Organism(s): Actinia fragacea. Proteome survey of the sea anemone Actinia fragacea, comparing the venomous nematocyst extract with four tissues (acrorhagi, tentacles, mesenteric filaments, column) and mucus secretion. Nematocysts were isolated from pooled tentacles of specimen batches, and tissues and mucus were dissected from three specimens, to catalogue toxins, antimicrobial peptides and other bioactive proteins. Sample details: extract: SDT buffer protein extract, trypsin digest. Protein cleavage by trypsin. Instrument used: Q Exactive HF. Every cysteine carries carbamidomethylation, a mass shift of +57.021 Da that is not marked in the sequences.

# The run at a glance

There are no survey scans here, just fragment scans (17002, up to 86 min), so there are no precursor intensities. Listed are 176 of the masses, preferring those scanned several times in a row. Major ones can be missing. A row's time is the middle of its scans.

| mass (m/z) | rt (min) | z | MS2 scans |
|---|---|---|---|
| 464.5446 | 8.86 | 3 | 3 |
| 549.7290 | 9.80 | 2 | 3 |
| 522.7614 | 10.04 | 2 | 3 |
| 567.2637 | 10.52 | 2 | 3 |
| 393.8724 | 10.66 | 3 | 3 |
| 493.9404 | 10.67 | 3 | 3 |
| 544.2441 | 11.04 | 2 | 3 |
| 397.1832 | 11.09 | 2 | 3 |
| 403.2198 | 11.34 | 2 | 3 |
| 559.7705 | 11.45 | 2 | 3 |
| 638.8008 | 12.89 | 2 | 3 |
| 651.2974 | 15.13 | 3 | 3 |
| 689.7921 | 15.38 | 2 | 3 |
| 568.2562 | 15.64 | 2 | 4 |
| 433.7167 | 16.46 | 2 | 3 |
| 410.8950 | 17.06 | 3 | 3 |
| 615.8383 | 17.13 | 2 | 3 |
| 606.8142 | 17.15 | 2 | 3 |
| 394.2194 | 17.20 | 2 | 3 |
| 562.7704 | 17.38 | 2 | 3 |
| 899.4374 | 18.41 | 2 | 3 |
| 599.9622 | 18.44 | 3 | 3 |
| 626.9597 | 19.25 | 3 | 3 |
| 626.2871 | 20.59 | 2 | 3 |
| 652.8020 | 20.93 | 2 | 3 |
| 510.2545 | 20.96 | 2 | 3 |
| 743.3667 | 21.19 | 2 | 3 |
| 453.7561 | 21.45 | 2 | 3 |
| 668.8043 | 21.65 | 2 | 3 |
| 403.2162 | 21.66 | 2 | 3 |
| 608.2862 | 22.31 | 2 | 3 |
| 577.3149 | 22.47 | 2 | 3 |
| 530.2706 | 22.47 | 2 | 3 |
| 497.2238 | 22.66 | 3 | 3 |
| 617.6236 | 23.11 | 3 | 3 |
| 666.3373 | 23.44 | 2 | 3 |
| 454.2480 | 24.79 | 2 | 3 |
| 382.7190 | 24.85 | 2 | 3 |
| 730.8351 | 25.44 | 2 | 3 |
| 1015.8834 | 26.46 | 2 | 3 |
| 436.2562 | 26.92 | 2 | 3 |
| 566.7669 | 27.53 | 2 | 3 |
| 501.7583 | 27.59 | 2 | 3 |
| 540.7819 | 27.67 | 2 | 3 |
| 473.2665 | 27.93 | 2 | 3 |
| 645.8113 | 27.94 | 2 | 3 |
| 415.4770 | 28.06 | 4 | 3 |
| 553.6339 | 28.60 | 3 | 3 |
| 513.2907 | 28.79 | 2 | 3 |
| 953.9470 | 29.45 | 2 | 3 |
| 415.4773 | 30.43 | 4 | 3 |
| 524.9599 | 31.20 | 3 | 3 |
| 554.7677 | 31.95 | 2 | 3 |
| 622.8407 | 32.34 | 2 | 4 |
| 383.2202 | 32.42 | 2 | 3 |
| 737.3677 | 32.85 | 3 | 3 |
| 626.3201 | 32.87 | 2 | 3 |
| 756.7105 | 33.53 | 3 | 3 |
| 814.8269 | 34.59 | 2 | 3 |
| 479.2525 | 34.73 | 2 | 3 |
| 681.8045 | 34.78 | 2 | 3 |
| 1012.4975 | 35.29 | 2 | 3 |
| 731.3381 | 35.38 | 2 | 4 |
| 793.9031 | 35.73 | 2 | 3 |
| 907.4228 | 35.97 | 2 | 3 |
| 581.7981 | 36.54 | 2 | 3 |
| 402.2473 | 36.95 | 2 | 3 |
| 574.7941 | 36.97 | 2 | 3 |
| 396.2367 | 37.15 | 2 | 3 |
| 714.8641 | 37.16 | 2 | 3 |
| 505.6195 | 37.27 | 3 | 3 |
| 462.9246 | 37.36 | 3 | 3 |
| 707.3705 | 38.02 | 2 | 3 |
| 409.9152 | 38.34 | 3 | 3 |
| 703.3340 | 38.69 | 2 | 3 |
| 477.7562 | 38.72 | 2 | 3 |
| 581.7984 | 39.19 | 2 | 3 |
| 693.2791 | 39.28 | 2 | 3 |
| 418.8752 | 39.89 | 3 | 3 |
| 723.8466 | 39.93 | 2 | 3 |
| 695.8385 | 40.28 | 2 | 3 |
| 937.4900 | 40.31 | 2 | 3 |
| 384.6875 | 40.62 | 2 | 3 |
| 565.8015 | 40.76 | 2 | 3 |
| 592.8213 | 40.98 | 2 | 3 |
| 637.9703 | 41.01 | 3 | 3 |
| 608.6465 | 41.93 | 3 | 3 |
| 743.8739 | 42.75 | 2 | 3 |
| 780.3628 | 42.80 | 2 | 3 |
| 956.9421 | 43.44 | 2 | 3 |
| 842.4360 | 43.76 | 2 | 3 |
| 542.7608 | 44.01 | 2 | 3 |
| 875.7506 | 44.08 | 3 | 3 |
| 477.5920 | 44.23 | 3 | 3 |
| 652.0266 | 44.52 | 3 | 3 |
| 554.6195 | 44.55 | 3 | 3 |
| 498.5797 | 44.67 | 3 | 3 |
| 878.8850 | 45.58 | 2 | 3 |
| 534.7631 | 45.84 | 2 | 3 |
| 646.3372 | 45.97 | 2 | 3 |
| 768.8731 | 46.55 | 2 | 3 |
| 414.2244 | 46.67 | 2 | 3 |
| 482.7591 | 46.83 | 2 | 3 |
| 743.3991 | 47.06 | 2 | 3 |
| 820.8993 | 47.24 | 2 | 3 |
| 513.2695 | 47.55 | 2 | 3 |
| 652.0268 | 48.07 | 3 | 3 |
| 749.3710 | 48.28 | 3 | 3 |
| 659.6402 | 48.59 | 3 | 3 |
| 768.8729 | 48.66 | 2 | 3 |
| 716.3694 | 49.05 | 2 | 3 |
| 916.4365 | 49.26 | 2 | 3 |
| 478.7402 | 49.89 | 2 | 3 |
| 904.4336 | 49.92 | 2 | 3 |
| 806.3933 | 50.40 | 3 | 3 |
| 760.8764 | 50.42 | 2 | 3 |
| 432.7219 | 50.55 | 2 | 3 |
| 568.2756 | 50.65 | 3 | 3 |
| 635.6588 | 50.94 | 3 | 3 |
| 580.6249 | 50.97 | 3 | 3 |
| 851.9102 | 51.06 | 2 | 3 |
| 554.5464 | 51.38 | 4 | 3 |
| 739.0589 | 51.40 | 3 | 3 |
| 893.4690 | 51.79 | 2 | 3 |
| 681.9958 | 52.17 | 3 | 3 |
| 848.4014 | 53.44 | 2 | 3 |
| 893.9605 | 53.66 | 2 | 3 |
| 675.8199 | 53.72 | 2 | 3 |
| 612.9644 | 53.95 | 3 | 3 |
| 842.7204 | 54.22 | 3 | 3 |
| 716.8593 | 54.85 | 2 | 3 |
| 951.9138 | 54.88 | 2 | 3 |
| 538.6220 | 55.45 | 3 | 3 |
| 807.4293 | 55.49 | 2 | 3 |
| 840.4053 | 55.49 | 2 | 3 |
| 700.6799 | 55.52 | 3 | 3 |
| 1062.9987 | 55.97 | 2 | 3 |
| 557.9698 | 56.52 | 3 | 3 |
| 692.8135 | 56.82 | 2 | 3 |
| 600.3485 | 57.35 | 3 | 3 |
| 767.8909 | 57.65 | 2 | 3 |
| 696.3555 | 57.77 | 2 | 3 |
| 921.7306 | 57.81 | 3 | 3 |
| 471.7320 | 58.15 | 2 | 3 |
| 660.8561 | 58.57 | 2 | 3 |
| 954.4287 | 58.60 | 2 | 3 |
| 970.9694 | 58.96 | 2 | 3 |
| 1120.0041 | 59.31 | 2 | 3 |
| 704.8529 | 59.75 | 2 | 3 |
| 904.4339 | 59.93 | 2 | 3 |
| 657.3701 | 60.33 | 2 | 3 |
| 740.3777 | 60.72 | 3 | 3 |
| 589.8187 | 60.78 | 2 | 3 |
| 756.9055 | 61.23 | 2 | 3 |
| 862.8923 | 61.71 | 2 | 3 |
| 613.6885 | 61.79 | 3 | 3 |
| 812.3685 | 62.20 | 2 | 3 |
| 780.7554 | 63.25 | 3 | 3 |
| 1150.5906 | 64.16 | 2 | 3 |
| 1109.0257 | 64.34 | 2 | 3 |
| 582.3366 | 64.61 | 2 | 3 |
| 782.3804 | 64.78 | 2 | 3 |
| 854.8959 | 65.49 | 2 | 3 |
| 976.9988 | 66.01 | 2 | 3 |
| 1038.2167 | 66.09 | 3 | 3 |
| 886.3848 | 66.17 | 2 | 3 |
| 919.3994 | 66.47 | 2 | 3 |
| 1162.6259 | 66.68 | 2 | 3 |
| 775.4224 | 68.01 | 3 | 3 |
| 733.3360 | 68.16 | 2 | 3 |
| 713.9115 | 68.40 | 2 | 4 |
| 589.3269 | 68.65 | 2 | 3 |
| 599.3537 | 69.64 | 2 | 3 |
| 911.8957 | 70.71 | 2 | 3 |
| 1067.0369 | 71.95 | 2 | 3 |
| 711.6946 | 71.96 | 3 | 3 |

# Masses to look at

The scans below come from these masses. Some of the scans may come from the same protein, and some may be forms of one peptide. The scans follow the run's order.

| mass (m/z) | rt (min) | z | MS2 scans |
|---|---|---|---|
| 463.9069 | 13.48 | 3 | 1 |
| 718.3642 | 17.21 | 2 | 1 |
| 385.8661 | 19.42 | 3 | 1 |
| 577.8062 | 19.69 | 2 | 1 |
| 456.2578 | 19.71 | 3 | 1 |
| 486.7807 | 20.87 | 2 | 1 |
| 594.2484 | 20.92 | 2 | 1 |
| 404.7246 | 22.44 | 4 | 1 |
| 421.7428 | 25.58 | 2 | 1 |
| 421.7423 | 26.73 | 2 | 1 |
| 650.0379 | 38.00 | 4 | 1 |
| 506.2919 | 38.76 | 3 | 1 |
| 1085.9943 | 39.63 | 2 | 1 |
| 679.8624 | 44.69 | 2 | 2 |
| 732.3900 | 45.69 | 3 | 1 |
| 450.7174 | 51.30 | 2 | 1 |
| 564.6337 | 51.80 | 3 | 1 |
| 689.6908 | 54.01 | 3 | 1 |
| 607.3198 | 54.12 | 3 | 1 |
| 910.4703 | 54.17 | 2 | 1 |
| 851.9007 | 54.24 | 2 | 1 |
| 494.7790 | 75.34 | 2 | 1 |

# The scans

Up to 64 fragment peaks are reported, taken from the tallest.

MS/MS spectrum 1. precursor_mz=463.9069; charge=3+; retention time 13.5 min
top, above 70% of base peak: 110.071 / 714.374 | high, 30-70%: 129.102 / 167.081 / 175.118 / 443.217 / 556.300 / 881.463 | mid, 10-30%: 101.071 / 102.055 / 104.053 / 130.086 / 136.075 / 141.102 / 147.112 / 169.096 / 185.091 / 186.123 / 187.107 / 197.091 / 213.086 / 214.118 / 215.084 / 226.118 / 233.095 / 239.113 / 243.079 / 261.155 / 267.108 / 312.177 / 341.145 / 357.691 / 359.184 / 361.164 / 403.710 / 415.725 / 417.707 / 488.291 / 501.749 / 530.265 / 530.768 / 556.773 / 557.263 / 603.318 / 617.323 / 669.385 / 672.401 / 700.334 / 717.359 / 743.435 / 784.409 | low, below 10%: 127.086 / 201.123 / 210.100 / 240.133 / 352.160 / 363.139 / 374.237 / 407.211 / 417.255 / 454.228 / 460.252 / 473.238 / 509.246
Fragment matches: 175.118 [y1+]; 312.177 [y2+]; 443.217 [y3+]; 556.300 [y4+]; 669.385 [y5+]; 784.409 [y6+]; 881.463 [y7+]; 267.108 [b2+]; 509.246 [b4+]; 361.164 [b6++]; 417.707 [b7++]; 363.139 [b3-H2O+]; 352.160 [b6-H2O++]; 530.768 [b9-H2O++]; 239.113 [a2+]; 473.238 [DLLM internal]; 102.055 [E immonium]; 104.053 [M immonium]; 110.071 [H immonium]
Hits:
1. HENKPDLLMHR (prob. 99%)
From: Cytosolic non-specific dipeptidase-like isoform X1 (LOC116307316, A0A6P8J1E9, Actinia tenebrosa)

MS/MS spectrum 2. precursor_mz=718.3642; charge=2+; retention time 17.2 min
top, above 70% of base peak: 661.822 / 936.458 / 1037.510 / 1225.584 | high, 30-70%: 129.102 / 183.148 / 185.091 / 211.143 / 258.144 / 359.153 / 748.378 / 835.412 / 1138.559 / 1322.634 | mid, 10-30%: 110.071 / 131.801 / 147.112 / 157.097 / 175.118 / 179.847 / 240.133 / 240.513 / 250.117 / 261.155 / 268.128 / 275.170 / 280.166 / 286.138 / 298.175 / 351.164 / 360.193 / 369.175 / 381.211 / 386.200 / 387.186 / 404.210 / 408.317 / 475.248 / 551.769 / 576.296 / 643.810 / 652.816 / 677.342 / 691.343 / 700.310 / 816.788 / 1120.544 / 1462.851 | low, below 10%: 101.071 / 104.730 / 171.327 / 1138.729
Fragment matches: 147.112 [y1+]; 275.170 [y2+]; 404.210 [y3+]; 475.248 [y4+]; 576.296 [y5+]; 677.342 [y6+]; 748.378 [y7+]; 835.412 [y8+]; 936.458 [y9+]; 1037.510 [y10+]; 1138.559 [y11+]; 1225.584 [y12+]; 1322.634 [y13+]; 661.822 [y13++]; 211.143 [b2+]; 298.175 [b3+]; 129.102 [y1-H2O+]; 258.144 [y2-NH3+]; 386.200 [y3-H2O+]; 387.186 [y3-NH3+]; 1120.544 [y11-H2O+]; 652.816 [y13-H2O++]; 280.166 [b3-H2O+]; 381.211 [b4-H2O+]; 183.148 [a2+]; 157.097 [PS-CO internal]; 185.091 [PS internal]; 268.128 [PST-H2O internal]; 286.138 [PST internal]; 101.071 [Q immonium]
Hits:
1. LPSTTTSATTAEQK (prob. 99%)
From: Protein PRRC1-like (LOC116297465, A0A6P8HYT2, Actinia tenebrosa)

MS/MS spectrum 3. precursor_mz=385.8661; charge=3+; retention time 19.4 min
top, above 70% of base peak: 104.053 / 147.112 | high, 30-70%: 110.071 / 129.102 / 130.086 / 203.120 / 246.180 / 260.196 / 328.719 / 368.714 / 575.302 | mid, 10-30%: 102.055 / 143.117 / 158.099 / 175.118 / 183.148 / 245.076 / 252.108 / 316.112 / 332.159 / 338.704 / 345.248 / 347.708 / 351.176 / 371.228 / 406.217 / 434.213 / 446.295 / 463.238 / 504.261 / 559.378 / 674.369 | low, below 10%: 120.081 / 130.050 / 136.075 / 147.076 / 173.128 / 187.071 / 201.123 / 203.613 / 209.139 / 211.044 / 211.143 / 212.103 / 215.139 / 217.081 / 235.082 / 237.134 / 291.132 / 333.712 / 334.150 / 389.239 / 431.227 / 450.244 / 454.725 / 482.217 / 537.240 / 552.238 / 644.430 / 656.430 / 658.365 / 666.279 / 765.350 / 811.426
Fragment matches: 147.112 [y1+]; 260.196 [y2+]; 389.239 [y3+]; 504.261 [y4+]; 575.302 [y5+]; 674.369 [y6+]; 811.426 [y7+]; 406.217 [y7++]; 463.238 [y8++]; 482.217 [b4+]; 129.102 [y1-H2O+]; 130.086 [y1-NH3+]; 371.228 [y3-H2O+]; 454.725 [y8-NH3++]; 203.120 [a2+]; 187.071 [AD internal]; 209.139 [HV-CO internal]; 217.081 [DE-CO internal]; 237.134 [HV internal]; 245.076 [DE internal]; 252.108 [NH internal]; 316.112 [ADE internal]; 351.176 [VNH internal]; 450.244 [VNHV internal]; 102.055 [E immonium]; 104.053 [M immonium]; 110.071 [H immonium]
Hits:
1. MVNHVADELK (prob. 99%)
From: Cytosolic non-specific dipeptidase-like isoform X1 (LOC116307316, A0A6P8J1E9, Actinia tenebrosa)

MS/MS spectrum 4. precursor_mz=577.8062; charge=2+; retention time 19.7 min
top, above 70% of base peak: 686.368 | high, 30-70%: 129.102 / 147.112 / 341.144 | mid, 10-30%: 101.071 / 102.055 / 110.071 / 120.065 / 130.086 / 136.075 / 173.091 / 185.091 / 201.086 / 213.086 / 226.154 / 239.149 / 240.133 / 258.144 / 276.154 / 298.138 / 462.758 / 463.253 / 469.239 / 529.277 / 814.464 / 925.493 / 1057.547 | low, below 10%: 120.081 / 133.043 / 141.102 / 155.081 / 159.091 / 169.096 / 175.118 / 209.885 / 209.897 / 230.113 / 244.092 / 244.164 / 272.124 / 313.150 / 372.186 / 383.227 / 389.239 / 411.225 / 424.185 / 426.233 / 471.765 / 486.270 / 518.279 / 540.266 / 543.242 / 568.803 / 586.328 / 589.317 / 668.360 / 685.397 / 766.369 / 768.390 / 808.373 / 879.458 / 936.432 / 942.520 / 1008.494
Fragment matches: 147.112 [y1+]; 276.154 [y2+]; 389.239 [y3+]; 518.279 [y4+]; 589.317 [y5+]; 686.368 [y6+]; 814.464 [y7+]; 942.520 [y8+]; 471.765 [y8++]; 1057.547 [y9+]; 529.277 [y9++]; 213.086 [b2+]; 341.144 [b3+]; 469.239 [b4+]; 766.369 [b7+]; 879.458 [b8+]; 1008.494 [b9+]; 129.102 [y1-H2O+]; 130.086 [y1-NH3+]; 258.144 [y2-H2O+]; 668.360 [y6-H2O+]; 925.493 [y8-NH3+]; 462.758 [y8-H2O++]; 463.253 [y8-NH3++]; 185.091 [a2+]; 313.150 [a3+]; 568.803 [prec-H2O++]; 141.102 [PA-CO internal]; 169.096 [PA internal]; 173.091 [AE-CO internal]; 201.086 [AE internal]; 226.154 [KP internal]; 244.092 [DQ internal]; 298.138 [PAE internal]; 372.186 [DQK internal]; 411.225 [PAEI internal]; 426.233 [KPAE internal]; 540.266 [PAEIE internal]; 101.071 [Q immonium]; 102.055 [E immonium]
Hits:
1. PDQKPAEIEK (prob. 99%)
From: Cytosolic non-specific dipeptidase-like isoform X1 (LOC116307316, A0A6P8J1E9, Actinia tenebrosa)

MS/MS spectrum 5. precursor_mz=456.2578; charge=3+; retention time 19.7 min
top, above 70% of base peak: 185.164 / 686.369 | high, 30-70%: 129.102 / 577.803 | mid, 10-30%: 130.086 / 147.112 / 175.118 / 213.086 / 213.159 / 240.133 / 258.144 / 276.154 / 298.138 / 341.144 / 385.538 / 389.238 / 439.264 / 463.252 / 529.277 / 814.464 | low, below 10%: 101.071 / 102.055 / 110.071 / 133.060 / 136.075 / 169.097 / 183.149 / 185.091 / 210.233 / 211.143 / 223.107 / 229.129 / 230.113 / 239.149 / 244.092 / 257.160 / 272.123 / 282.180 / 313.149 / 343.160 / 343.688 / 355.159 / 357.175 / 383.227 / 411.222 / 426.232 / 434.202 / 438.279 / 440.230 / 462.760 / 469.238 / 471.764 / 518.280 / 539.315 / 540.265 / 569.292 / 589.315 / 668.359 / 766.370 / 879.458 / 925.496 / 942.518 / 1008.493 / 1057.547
Relative to scan 4, the neutral mass is about 212.15 Da heavier. Shared peaks include that scan's y4+, y5+, y6+, y7+, y8+, y8++, y9+ and y9++.
Fragment matches: 147.112 [y1+]; 276.154 [y2+]; 389.238 [y3+]; 518.280 [y4+]; 589.315 [y5+]; 686.369 [y6+]; 343.688 [y6++]; 814.464 [y7+]; 942.518 [y8+]; 471.764 [y8++]; 1057.547 [y9+]; 529.277 [y9++]; 577.803 [y10++]; 385.538 [y10+++]; 213.159 [b2+]; 129.102 [y1-H2O+]; 130.086 [y1-NH3+]; 258.144 [y2-H2O+]; 668.359 [y6-H2O+]; 925.496 [y8-NH3+]; 462.760 [y8-H2O++]; 463.252 [y8-NH3++]; 569.292 [y10-NH3++]; 185.164 [a2+]; 169.097 [PA internal]; 185.091 [PD-CO internal]; 213.086 [PD internal]; 244.092 [DQ internal]; 257.160 [QK internal]; 298.138 [PAE internal]; 341.144 [PDQ internal]; 411.222 [PAEI internal]; 426.232 [KPAE internal]; 469.238 [PDQK internal]; 540.265 [PAEIE internal]; 101.071 [Q immonium]; 102.055 [E immonium]
Hits:
1. LVPDQKPAEIEK (prob. 99%)
From: Cytosolic non-specific dipeptidase-like isoform X1 (LOC116307316, A0A6P8J1E9, Actinia tenebrosa)

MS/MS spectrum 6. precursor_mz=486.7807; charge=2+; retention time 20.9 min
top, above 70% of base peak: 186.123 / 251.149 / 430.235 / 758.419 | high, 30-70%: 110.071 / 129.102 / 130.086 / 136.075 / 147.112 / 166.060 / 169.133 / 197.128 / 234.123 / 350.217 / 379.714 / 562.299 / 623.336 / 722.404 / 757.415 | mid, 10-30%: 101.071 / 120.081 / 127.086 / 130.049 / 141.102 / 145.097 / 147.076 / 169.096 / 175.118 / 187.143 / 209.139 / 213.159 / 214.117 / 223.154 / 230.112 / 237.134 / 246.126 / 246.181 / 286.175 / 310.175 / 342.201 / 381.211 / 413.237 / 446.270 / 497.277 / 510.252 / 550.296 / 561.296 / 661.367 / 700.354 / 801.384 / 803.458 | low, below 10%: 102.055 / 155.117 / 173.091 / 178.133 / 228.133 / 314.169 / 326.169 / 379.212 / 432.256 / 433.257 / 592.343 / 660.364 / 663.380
Fragment matches: 147.112 [y1+]; 310.175 [y2+]; 381.211 [y3+]; 510.252 [y4+]; 623.336 [y5+]; 722.404 [y6+]; 430.235 [y7++]; 251.149 [b2+]; 350.217 [b3+]; 592.343 [b5+]; 663.380 [b6+]; 129.102 [y1-H2O+]; 130.086 [y1-NH3+]; 223.154 [a2+]; 314.169 [IEA internal]; 342.201 [VIE internal]; 413.237 [VIEA internal]; 102.055 [E immonium]; 110.071 [H immonium]; 136.075 [Y immonium]
Hits:
1. LHVIEAYK (prob. 99%)
From: Cytosolic non-specific dipeptidase-like isoform X1 (LOC116307316, A0A6P8J1E9, Actinia tenebrosa)

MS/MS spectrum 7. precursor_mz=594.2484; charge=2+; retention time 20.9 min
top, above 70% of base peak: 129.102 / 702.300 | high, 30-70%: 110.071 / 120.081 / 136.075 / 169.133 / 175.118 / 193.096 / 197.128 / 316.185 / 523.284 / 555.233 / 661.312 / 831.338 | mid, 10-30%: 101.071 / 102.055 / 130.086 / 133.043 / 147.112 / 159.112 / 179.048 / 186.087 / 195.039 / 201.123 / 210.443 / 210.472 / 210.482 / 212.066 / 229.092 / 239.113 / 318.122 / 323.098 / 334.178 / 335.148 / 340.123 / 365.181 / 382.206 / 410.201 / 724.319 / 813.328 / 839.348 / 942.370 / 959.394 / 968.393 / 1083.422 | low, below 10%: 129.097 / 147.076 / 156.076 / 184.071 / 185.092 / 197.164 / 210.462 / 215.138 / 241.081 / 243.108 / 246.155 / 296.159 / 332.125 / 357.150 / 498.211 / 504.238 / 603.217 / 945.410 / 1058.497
Fragment matches: 175.118 [y1+]; 335.148 [y2+]; 498.211 [y3+]; 555.233 [y4+]; 702.300 [y5+]; 831.338 [y6+]; 959.394 [y7+]; 229.092 [b2+]; 357.150 [b3+]; 318.122 [y2-NH3+]; 813.328 [y6-H2O+]; 942.370 [y7-NH3+]; 212.066 [b2-NH3+]; 340.123 [b3-NH3+]; 101.071 [Q immonium]; 102.055 [E immonium]; 120.081 [F immonium]; 133.043 [C(cam) immonium]; 136.075 [Y immonium]
Hits:
1. NNQEFGYCR (prob. 99%)
From: NADH dehydrogenase [ubiquinone] 1 alpha subcomplex subunit 8 (LOC116296624, A0A6P8HVU3, Actinia tenebrosa)

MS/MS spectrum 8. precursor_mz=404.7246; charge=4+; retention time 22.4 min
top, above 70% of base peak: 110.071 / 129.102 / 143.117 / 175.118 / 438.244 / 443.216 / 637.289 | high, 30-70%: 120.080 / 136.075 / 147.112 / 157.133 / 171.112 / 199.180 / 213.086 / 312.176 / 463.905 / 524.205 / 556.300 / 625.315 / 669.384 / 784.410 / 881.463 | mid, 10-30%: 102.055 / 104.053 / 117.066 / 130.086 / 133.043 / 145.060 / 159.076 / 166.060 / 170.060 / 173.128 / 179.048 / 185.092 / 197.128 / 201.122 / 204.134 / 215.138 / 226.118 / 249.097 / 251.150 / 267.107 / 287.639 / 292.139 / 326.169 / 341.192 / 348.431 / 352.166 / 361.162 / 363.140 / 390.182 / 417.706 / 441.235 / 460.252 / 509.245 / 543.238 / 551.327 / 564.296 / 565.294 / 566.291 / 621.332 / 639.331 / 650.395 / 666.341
Compared with scan 1, the neutral mass is about 226.17 Da heavier. Shared peaks include scan 1's y1+, y2+, y3+, y4+, y5+, y6+ and y7+.
Fragment matches: 175.118 [y1+]; 312.176 [y2+]; 443.216 [y3+]; 556.300 [y4+]; 669.384 [y5+]; 784.410 [y6+]; 881.463 [y7+]; 441.235 [y7++]; 463.905 [y11+++]; 199.180 [a2+]; 326.169 [PDL internal]; 509.245 [HENK internal]; 102.055 [E immonium]; 104.053 [M immonium]; 110.071 [H immonium]
Hits:
1. LLHENKPDLLMHR (prob. 99%)
From: Cytosolic non-specific dipeptidase-like isoform X1 (LOC116307316, A0A6P8J1E9, Actinia tenebrosa)

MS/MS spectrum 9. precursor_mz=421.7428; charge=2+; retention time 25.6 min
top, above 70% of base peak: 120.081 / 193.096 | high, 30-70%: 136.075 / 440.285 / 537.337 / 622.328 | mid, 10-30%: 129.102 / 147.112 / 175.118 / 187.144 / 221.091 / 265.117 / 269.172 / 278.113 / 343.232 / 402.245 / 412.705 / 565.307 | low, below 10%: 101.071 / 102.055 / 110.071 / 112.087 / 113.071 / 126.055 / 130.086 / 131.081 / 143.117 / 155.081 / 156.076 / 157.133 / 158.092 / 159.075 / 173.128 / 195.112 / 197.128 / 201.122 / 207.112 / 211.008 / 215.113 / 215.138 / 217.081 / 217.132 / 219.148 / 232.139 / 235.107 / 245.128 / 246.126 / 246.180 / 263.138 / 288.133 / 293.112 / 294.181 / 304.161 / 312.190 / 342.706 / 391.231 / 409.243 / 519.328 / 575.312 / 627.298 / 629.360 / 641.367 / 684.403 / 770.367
Fragment matches: 147.112 [y1+]; 246.180 [y2+]; 343.232 [y3+]; 440.285 [y4+]; 537.337 [y5+]; 269.172 [y5++]; 684.403 [y6+]; 342.706 [y6++]; 159.075 [b2+]; 129.102 [y1-H2O+]; 130.086 [y1-NH3+]; 288.133 [b3-H2O+]; 131.081 [a2+]; 294.181 [PPV internal]; 391.231 [PPPV internal]; 120.081 [F immonium]
Hits:
1. ASFPPPVK (prob. 95%)
From: Protein enabled homolog isoform X1 (LOC116299325, A0A6P8I757, Actinia tenebrosa)

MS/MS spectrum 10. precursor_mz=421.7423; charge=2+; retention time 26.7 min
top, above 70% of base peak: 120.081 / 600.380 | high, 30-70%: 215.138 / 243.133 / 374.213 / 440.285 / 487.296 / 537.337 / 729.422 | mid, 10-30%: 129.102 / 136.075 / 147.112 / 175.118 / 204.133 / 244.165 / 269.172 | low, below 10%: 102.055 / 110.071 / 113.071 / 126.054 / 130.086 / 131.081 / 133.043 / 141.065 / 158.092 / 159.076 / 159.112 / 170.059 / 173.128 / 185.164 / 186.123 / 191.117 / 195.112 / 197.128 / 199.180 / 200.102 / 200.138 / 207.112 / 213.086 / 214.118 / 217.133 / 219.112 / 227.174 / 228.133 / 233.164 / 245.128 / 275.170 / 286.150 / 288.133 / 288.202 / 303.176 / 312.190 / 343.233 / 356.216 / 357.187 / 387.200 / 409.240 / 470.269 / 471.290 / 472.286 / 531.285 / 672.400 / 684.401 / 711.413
The same precursor as scan 9. The peaks in common include scan 9's b2+, y1+, y3+, y4+, y5+, y5++ and y6+.
Fragment matches: 147.112 [y1+]; 343.233 [y3+]; 440.285 [y4+]; 537.337 [y5+]; 269.172 [y5++]; 684.401 [y6+]; 159.076 [b2+]; 129.102 [y1-H2O+]; 130.086 [y1-NH3+]; 141.065 [b2-H2O+]; 288.133 [b3-H2O+]; 131.081 [a2+]; 120.081 [F immonium]
Hits:
1. ASFPPPVK (prob. 85%)
From: Protein enabled homolog isoform X1 (LOC116299325, A0A6P8I757, Actinia tenebrosa)

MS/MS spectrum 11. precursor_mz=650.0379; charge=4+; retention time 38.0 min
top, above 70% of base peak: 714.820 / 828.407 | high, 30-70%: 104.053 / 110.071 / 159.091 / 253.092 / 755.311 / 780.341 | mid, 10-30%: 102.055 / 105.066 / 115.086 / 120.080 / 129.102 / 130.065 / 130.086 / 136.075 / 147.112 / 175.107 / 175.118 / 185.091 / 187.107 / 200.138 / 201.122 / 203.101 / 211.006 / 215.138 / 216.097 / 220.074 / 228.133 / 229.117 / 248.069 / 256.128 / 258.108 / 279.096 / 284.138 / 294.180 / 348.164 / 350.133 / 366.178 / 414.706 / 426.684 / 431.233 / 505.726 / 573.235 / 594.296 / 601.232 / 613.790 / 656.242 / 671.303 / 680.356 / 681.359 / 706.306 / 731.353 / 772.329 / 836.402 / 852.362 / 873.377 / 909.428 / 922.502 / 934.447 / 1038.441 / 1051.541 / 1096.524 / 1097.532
Fragment matches: 175.118 [y1+]; 431.233 [y4+]; 594.296 [y5+]; 731.353 [y6+]; 366.178 [y6++]; 828.407 [y7+]; 414.706 [y7++]; 613.790 [y10++]; 671.303 [y11++]; 714.820 [y12++]; 780.341 [y13++]; 873.377 [y14++]; 187.107 [b2+]; 755.311 [b8+]; 852.362 [b9+]; 426.684 [b9++]; 1038.441 [b10+]; 706.306 [y12-NH3++]; 284.138 [PW internal]; 350.133 [SDF internal]; 102.055 [E immonium]; 104.053 [M immonium]; 110.071 [H immonium]; 120.080 [F immonium]; 136.075 [Y immonium]; 159.091 [W immonium]
Hits:
1. VSMGHGGEPWMSDFNHPHYQAGR (prob. 99%)
From: Cytosolic non-specific dipeptidase-like isoform X1 (LOC116307316, A0A6P8J1E9, Actinia tenebrosa)

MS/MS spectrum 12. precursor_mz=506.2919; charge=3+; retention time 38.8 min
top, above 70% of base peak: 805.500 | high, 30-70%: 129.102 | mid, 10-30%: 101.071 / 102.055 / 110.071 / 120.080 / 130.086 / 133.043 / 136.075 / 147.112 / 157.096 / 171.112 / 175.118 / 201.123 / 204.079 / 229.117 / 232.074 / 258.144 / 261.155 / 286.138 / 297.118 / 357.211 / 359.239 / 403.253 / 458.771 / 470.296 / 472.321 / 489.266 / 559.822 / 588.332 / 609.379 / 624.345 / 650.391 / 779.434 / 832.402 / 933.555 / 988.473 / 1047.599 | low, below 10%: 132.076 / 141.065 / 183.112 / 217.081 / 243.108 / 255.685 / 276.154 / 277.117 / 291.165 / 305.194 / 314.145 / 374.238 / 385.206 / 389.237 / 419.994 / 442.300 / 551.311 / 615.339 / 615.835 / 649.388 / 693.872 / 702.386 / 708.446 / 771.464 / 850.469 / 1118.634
Fragment matches: 175.118 [y1+]; 359.239 [y3+]; 472.321 [y4+]; 609.379 [y5+]; 305.194 [y5++]; 708.446 [y6+]; 805.500 [y7+]; 403.253 [y7++]; 933.555 [y8+]; 1047.599 [y9+]; 1118.634 [y10+]; 559.822 [y10++]; 624.345 [y11++]; 702.386 [y13++]; 171.112 [b2+]; 458.771 [y8-NH3++]; 551.311 [y10-NH3++]; 615.835 [y11-NH3++]; 693.872 [y13-NH3++]; 286.138 [GVQ[Deamidated] internal]; 314.145 [ANQ internal]; 101.071 [Q immonium]; 110.071 [H immonium]
Hits:
1. IGVQ[Deamidated]ANQPVHIALR (prob. 99%)
From: NADH dehydrogenase [ubiquinone] 1 alpha subcomplex subunit 8 (LOC116296624, A0A6P8HVU3, Actinia tenebrosa)

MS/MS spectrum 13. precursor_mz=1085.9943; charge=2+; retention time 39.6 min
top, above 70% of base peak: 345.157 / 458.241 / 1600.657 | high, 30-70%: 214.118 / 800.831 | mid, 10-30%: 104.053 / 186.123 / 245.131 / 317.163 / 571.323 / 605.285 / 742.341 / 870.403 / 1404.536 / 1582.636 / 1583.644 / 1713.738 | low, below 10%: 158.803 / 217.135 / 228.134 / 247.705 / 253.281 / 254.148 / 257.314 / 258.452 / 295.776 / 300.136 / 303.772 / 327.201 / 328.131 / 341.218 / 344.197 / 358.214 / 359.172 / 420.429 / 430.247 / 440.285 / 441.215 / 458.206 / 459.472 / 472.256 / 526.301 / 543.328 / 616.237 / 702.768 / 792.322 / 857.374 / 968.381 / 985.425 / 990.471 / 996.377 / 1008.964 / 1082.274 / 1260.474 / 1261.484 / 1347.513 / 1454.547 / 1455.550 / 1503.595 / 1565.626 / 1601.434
Fragment matches: 605.285 [y5+]; 742.341 [y6+]; 870.403 [y8+]; 985.425 [y9+]; 1260.474 [y11+]; 1347.513 [y12+]; 1404.536 [y13+]; 702.768 [y13++]; 1503.595 [y14+]; 1600.657 [y15+]; 800.831 [y15++]; 1713.738 [y16+]; 857.374 [y16++]; 214.118 [b2+]; 345.157 [b3+]; 458.241 [b4+]; 571.323 [b5+]; 1582.636 [y15-H2O+]; 792.322 [y15-NH3++]; 328.131 [b3-NH3+]; 441.215 [b4-NH3+]; 186.123 [a2+]; 317.163 [a3+]; 430.247 [a4+]; 543.328 [a5+]; 217.135 [ML-CO internal]; 245.131 [ML internal]; 254.148 [PVG internal]; 344.197 [VML internal]; 358.214 [MLL internal]; 616.237 [PVGSCD internal]; 104.053 [M immonium]; 1261.484 [y11+ isotope]; 1583.644 [y15-H2O+ isotope]
Hits:
1. NVMLLPVGSCDDGAHSQNEK (prob. 99%)
From: Cytosolic non-specific dipeptidase-like isoform X1 (LOC116307316, A0A6P8J1E9, Actinia tenebrosa)

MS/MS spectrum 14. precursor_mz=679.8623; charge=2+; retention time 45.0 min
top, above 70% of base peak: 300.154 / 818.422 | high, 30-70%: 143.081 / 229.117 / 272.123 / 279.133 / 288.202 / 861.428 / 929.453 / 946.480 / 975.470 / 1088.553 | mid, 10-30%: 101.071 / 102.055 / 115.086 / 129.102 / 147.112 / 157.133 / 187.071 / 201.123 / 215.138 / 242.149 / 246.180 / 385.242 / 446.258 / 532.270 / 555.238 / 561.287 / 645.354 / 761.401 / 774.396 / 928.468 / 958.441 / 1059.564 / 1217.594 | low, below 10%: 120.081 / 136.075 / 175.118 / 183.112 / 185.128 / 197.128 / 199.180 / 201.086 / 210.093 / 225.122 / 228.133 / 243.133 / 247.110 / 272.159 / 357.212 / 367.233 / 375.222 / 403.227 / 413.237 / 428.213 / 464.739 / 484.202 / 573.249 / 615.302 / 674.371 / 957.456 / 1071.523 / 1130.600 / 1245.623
Fragment matches: none
Hits: unassigned
Several fragments fit a peptide of similar m/z: AAELNSELEDLR/2 at m/z 680.34, with 143.081 [b2+]; 175.118 [y1+]; 272.123 [b3+]; 288.202 [y2+]; 403.227 [y3+]; 532.270 [y4+]; 645.354 [y5+]; 774.396 [y6+]; 861.428 [y7+]; 957.456 [b9+]; 975.470 [y8+]; 1088.553 [y9+]; 1217.594 [y10+]

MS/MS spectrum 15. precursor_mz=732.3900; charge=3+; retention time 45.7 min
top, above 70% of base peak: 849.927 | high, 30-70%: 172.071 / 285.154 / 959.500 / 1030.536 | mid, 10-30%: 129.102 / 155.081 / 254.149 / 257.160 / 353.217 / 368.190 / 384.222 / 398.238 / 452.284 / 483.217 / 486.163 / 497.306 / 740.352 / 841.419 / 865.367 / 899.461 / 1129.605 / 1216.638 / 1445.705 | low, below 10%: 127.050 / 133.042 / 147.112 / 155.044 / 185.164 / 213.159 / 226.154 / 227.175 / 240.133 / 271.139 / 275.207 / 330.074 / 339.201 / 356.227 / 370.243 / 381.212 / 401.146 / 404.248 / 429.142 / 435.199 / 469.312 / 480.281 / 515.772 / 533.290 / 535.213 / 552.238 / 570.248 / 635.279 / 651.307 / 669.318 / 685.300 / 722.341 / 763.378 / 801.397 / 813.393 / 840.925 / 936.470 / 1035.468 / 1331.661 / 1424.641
Fragment matches: 147.112 [y1+]; 275.207 [y2+]; 404.248 [y3+]; 533.290 [y4+]; 763.378 [y6+]; 959.500 [y8+]; 1030.536 [y9+]; 515.772 [y9++]; 1129.605 [y10+]; 1216.638 [y11+]; 1331.661 [y12+]; 1445.705 [y13+]; 801.397 [y15++]; 849.927 [y16++]; 899.461 [y17++]; 172.071 [b2+]; 285.154 [b3+]; 398.238 [b4+]; 497.306 [b5+]; 129.102 [y1-H2O+]; 840.925 [y16-H2O++]; 841.419 [y16-NH3++]; 155.044 [b2-NH3+]; 381.212 [b4-NH3+]; 480.281 [b5-NH3+]; 257.160 [a3+]; 370.243 [a4+]; 469.312 [a5+]; 155.081 [PG internal]; 185.164 [LV-CO internal]; 213.159 [LV internal]; 227.175 [IL internal]; 254.149 [VPG internal]; 271.139 [GVN internal]; 353.217 [VPGV internal]; 368.190 [PGVN internal]; 483.217 [PGVND internal]; 570.248 [PGVNDS internal]; 685.300 [PVTEEE internal]
Hits:
1. GNILVPGVNDSVAPVTEEEKK (prob. 99%)
From: Cytosolic non-specific dipeptidase-like isoform X1 (LOC116307316, A0A6P8J1E9, Actinia tenebrosa)

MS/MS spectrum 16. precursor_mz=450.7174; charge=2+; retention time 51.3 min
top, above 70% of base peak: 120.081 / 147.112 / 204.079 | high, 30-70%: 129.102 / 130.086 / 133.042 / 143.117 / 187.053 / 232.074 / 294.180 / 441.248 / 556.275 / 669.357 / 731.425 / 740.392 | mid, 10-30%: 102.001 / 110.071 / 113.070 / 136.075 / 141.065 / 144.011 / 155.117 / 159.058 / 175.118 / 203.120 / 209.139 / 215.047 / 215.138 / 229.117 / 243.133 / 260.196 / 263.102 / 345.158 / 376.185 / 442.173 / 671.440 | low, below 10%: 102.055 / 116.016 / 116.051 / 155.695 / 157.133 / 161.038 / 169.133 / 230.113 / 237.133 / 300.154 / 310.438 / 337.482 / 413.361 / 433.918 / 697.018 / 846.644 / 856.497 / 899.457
Fragment matches: 147.112 [y1+]; 294.180 [y2+]; 441.248 [y3+]; 556.275 [y4+]; 669.357 [y5+]; 740.392 [y6+]; 232.074 [b2+]; 345.158 [b3+]; 129.102 [y1-H2O+]; 130.086 [y1-NH3+]; 442.173 [b4-H2O+]; 133.042 [a1+]; 204.079 [a2+]; 229.117 [LD internal]; 263.102 [DF internal]; 300.154 [ALD internal]; 376.185 [LDF internal]; 120.081 [F immonium]
Hits:
1. CALDFFK (prob. 99%)
From: NADH dehydrogenase [ubiquinone] 1 alpha subcomplex subunit 8 (LOC116296624, A0A6P8HVU3, Actinia tenebrosa)

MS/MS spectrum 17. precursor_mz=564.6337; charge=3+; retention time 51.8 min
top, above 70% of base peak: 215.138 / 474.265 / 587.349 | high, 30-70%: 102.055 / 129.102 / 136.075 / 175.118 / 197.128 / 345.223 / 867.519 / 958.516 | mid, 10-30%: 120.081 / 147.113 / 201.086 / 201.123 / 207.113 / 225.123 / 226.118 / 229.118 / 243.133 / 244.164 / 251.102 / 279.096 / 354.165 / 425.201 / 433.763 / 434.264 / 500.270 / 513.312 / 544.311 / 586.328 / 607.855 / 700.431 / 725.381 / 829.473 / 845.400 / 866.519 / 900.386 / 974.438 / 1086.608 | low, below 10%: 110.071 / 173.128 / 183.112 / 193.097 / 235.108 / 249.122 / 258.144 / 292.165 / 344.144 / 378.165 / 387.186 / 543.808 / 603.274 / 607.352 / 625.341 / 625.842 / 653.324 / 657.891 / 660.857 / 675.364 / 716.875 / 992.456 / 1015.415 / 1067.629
Fragment matches: 175.118 [y1+]; 345.223 [y3+]; 474.265 [y4+]; 587.349 [y5+]; 700.431 [y6+]; 829.473 [y7+]; 958.516 [y8+]; 1086.608 [y9+]; 543.808 [y9++]; 625.341 [y10++]; 660.857 [y11++]; 725.381 [y12++]; 243.133 [b2+]; 992.456 [b8+]; 225.123 [b2-H2O+]; 354.165 [b3-H2O+]; 425.201 [b4-H2O+]; 845.400 [b7-H2O+]; 974.438 [b8-H2O+]; 102.055 [a1+]; 215.138 [a2+]; 201.086 [EA internal]; 207.113 [AY-CO internal]; 235.108 [AY internal]; 258.144 [KE internal]; 292.165 [YK internal]; 387.186 [KEE internal]; 500.270 [KEEI internal]; 136.075 [Y immonium]; 625.842 [y10++ isotope]
Hits:
1. ELEAYKEEIIEAVR (prob. 99%)
From: Protein enabled homolog isoform X1 (LOC116299325, A0A6P8I757, Actinia tenebrosa)

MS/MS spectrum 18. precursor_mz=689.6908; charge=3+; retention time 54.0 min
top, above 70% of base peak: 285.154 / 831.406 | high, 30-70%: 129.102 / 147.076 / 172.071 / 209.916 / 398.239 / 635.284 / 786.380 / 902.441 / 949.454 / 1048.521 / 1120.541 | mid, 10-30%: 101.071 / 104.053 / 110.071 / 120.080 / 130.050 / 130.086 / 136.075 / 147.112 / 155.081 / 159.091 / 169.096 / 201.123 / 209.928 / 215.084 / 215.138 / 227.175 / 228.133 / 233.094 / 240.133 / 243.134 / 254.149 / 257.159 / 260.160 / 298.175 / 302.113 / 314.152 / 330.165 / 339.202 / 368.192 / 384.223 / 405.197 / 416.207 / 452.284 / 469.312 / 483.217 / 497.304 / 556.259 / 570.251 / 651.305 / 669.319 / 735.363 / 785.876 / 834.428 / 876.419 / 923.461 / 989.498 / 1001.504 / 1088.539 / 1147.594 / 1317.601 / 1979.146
Relative to scan 15, the neutral mass is about 128.10 Da lighter. Shared peaks include that scan's b2+, b3+, b4+, b5+ and y1+. Moved by the same mass: that scan's y4+ to 405.197 (y3+ here), y6+ to 635.284 (y5+ here), y8+ to 831.406 (y7+ here), y9+ to 902.441 (y8+ here), y10+ to 1001.504 (y9+ here).
Fragment matches: 147.112 [y1+]; 405.197 [y3+]; 635.284 [y5+]; 831.406 [y7+]; 416.207 [y7++]; 902.441 [y8+]; 1001.504 [y9+]; 1088.539 [y10+]; 1317.601 [y12+]; 785.876 [y15++]; 172.071 [b2+]; 285.154 [b3+]; 398.239 [b4+]; 497.304 [b5+]; 129.102 [y1-H2O+]; 130.086 [y1-NH3+]; 1147.594 [b12-H2O+]; 257.159 [a3+]; 469.312 [a5+]; 254.149 [VPG internal]; 298.175 [PVT internal]; 330.165 [VTE internal]; 368.192 [PGVN internal]; 483.217 [PGVND internal]; 556.259 [PVTEE internal]; 570.251 [PGVNDS internal]; 786.380 [y15++ isotope]
Hits:
1. GNILVPGVNDSVAPVTEEEK (prob. 99%)
From: Cytosolic non-specific dipeptidase-like isoform X1 (LOC116307316, A0A6P8J1E9, Actinia tenebrosa)

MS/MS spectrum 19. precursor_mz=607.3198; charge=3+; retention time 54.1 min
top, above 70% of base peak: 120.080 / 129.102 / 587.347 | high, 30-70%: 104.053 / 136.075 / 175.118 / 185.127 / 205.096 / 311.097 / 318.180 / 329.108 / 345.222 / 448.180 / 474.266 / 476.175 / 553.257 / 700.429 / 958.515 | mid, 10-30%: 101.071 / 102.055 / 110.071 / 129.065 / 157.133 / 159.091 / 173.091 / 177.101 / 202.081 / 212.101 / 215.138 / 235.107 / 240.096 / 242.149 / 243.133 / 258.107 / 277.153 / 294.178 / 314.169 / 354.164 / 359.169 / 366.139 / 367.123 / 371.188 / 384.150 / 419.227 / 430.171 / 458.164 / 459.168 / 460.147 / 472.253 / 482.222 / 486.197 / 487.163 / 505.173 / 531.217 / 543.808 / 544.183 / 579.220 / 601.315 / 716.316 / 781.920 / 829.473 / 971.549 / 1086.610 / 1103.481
Against scan 17, this peptide measures about 128.06 Da heavier. Recurring here: that scan's y3+, y4+, y5+, y6+, y7+, y8+, y9+ and y9++. Moved by the same mass: that scan's b2+ to 371.188 (b3+ here).
Fragment matches: 175.118 [y1+]; 345.222 [y3+]; 474.266 [y4+]; 587.347 [y5+]; 294.178 [y5++]; 700.429 [y6+]; 829.473 [y7+]; 958.515 [y8+]; 1086.610 [y9+]; 543.808 [y9++]; 781.920 [y13++]; 258.107 [b2+]; 371.188 [b3+]; 240.096 [b2-H2O+]; 354.164 [b3-NH3+]; 482.222 [b4-H2O+]; 553.257 [b5-H2O+]; 716.316 [b6-H2O+]; 1103.481 [b9-NH3+]; 101.071 [a1+]; 601.315 [prec-H2O+++]; 314.169 [LEA internal]; 102.055 [E immonium]; 136.075 [Y immonium]
Hits:
1. QELEAYKEEIIEAVR (prob. 99%)
From: Protein enabled homolog isoform X1 (LOC116299325, A0A6P8I757, Actinia tenebrosa)

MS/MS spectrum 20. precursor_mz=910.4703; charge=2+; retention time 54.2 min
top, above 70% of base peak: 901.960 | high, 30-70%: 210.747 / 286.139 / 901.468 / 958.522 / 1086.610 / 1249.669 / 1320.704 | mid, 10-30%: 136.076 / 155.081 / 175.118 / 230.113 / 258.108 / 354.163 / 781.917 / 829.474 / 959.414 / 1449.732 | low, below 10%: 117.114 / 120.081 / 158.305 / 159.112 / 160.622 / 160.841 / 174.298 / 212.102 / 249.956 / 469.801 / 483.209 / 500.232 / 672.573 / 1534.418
The same neutral mass as scan 19, at another charge and at about the same time. The peaks in common include that scan's b2+, y1+, y7+, y8+, y9+ and y13++.
Fragment matches: 175.118 [y1+]; 829.474 [y7+]; 958.522 [y8+]; 1086.610 [y9+]; 1249.669 [y10+]; 1320.704 [y11+]; 1449.732 [y12+]; 781.917 [y13++]; 258.108 [b2+]; 500.232 [b4+]; 354.163 [b3-NH3+]; 483.209 [b4-NH3+]; 230.113 [a2+]; 901.468 [prec-H2O++]; 901.960 [prec-NH3++]; 136.076 [Y immonium]
Hits:
1. QELEAYKEEIIEAVR (prob. 90%)
From: Protein enabled homolog isoform X1 (LOC116299325, A0A6P8I757, Actinia tenebrosa)

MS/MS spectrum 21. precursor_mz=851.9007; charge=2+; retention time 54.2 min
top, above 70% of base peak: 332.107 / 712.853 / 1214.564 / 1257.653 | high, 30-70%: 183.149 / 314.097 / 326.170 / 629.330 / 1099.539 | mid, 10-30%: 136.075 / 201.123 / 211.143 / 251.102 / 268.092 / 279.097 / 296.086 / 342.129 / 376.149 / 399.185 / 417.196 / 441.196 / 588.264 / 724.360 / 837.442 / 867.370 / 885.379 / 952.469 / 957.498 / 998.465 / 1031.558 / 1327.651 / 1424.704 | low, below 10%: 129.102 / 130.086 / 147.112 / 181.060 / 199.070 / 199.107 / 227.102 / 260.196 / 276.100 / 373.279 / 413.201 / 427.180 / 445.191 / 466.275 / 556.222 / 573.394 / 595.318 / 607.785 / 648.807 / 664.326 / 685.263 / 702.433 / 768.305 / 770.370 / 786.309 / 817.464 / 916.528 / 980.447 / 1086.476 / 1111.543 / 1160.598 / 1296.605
Fragment matches: 147.112 [y1+]; 466.275 [y3+]; 595.318 [y4+]; 724.360 [y5+]; 837.442 [y6+]; 952.469 [y7+]; 1099.539 [y8+]; 1214.564 [y9+]; 607.785 [y9++]; 1327.651 [y10+]; 664.326 [y10++]; 1424.704 [y11+]; 712.853 [y11++]; 770.370 [y12++]; 279.097 [b2+]; 376.149 [b3+]; 129.102 [y1-H2O+]; 130.086 [y1-NH3+]; 251.102 [a2+]; 326.170 [DPI internal]; 441.196 [DPID internal]; 588.264 [PIDFD internal]; 136.075 [Y immonium]
Hits:
1. YDPIDFDLEEYRK (prob. 99%)
From: Cytosolic non-specific dipeptidase-like isoform X1 (LOC116307316, A0A6P8J1E9, Actinia tenebrosa)

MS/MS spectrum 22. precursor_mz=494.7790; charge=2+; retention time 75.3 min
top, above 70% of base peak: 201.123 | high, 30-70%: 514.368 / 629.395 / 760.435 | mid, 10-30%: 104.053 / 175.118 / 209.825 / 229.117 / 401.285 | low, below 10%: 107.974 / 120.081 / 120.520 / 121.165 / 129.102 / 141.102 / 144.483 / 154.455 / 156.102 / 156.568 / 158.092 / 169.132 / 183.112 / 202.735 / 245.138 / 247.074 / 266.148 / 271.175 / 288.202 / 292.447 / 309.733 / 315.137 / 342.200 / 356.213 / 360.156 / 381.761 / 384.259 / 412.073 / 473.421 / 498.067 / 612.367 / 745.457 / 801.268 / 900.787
Fragment matches: 175.118 [y1+]; 288.202 [y2+]; 401.285 [y3+]; 514.368 [y4+]; 629.395 [y5+]; 760.435 [y6+]; 229.117 [b2+]; 360.156 [b3+]; 158.092 [y1-NH3+]; 271.175 [y2-NH3+]; 384.259 [y3-NH3+]; 612.367 [y5-NH3+]; 201.123 [a2+]; 247.074 [MD internal]; 342.200 [DIL internal]; 104.053 [M immonium]
Hits:
1. DLMDILLR (prob. 99%)
From: Uncharacterized protein LOC116286416 isoform X1 (LOC116286416, A0A6P8GZ47, Actinia tenebrosa)

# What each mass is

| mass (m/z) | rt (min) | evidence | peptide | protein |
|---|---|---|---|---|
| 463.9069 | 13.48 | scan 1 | HENKPDLLMHR | Cytosolic non-specific dipeptidase-like isoform X1 (A0A6P8J1E9) |
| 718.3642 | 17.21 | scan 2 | LPSTTTSATTAEQK | Protein PRRC1-like (A0A6P8HYT2) |
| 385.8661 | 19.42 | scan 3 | MVNHVADELK | Cytosolic non-specific dipeptidase-like isoform X1 (A0A6P8J1E9) |
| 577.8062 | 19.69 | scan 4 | PDQKPAEIEK | Cytosolic non-specific dipeptidase-like isoform X1 (A0A6P8J1E9) |
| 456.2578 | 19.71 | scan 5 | LVPDQKPAEIEK | Cytosolic non-specific dipeptidase-like isoform X1 (A0A6P8J1E9) |
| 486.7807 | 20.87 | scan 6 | LHVIEAYK | Cytosolic non-specific dipeptidase-like isoform X1 (A0A6P8J1E9) |
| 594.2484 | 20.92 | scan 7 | NNQEFGYCR | NADH dehydrogenase [ubiquinone] 1 alpha subcomplex subunit 8 (A0A6P8HVU3) |
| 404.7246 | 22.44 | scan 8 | LLHENKPDLLMHR | Cytosolic non-specific dipeptidase-like isoform X1 (A0A6P8J1E9) |
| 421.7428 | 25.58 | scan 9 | ASFPPPVK | Protein enabled homolog isoform X1 (A0A6P8I757) |
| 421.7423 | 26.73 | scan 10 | ASFPPPVK | Protein enabled homolog isoform X1 (A0A6P8I757) |
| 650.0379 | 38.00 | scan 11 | VSMGHGGEPWMSDFNHPHYQAGR | Cytosolic non-specific dipeptidase-like isoform X1 (A0A6P8J1E9) |
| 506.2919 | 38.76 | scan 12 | IGVQ[Deamidated]ANQPVHIALR | NADH dehydrogenase [ubiquinone] 1 alpha subcomplex subunit 8 (A0A6P8HVU3) |
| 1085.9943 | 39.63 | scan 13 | NVMLLPVGSCDDGAHSQNEK | Cytosolic non-specific dipeptidase-like isoform X1 (A0A6P8J1E9) |
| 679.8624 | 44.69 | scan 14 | unassigned | - |
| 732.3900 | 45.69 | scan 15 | GNILVPGVNDSVAPVTEEEKK | Cytosolic non-specific dipeptidase-like isoform X1 (A0A6P8J1E9) |
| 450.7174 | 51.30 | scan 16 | CALDFFK | NADH dehydrogenase [ubiquinone] 1 alpha subcomplex subunit 8 (A0A6P8HVU3) |
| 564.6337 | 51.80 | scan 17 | ELEAYKEEIIEAVR | Protein enabled homolog isoform X1 (A0A6P8I757) |
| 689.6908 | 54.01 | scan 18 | GNILVPGVNDSVAPVTEEEK | Cytosolic non-specific dipeptidase-like isoform X1 (A0A6P8J1E9) |
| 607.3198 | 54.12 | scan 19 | QELEAYKEEIIEAVR | Protein enabled homolog isoform X1 (A0A6P8I757) |
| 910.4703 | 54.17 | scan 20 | QELEAYKEEIIEAVR | Protein enabled homolog isoform X1 (A0A6P8I757) |
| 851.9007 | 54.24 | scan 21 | YDPIDFDLEEYRK | Cytosolic non-specific dipeptidase-like isoform X1 (A0A6P8J1E9) |
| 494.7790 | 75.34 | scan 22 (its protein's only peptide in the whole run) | DLMDILLR | Uncharacterized protein LOC116286416 isoform X1 (A0A6P8GZ47) (rests on one peptide) |

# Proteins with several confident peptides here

- Scans 1, 3, 4, 5, 6, 8, 11, 13, 15, 18 and 21: 11 peptides of Cytosolic non-specific dipeptidase-like isoform X1 (LOC116307316, A0A6P8J1E9, Actinia tenebrosa). These scans cover residues 46-55, 143-150, 257-277, 279-291, 298-310, 346-357, 378-400 and 433-452 of its 475 residues.
- Scans 7, 12 and 16: 3 peptides of NADH dehydrogenase [ubiquinone] 1 alpha subcomplex subunit 8 (LOC116296624, A0A6P8HVU3, Actinia tenebrosa). These scans cover residues 66-72, 92-100 and 114-127 of its 128 residues.
- Scans 9, 10, 17, 19 and 20: 3 peptides of Protein enabled homolog isoform X1 (LOC116299325, A0A6P8I757, Actinia tenebrosa). These scans cover residues 364-371 and 411-425 of its 432 residues.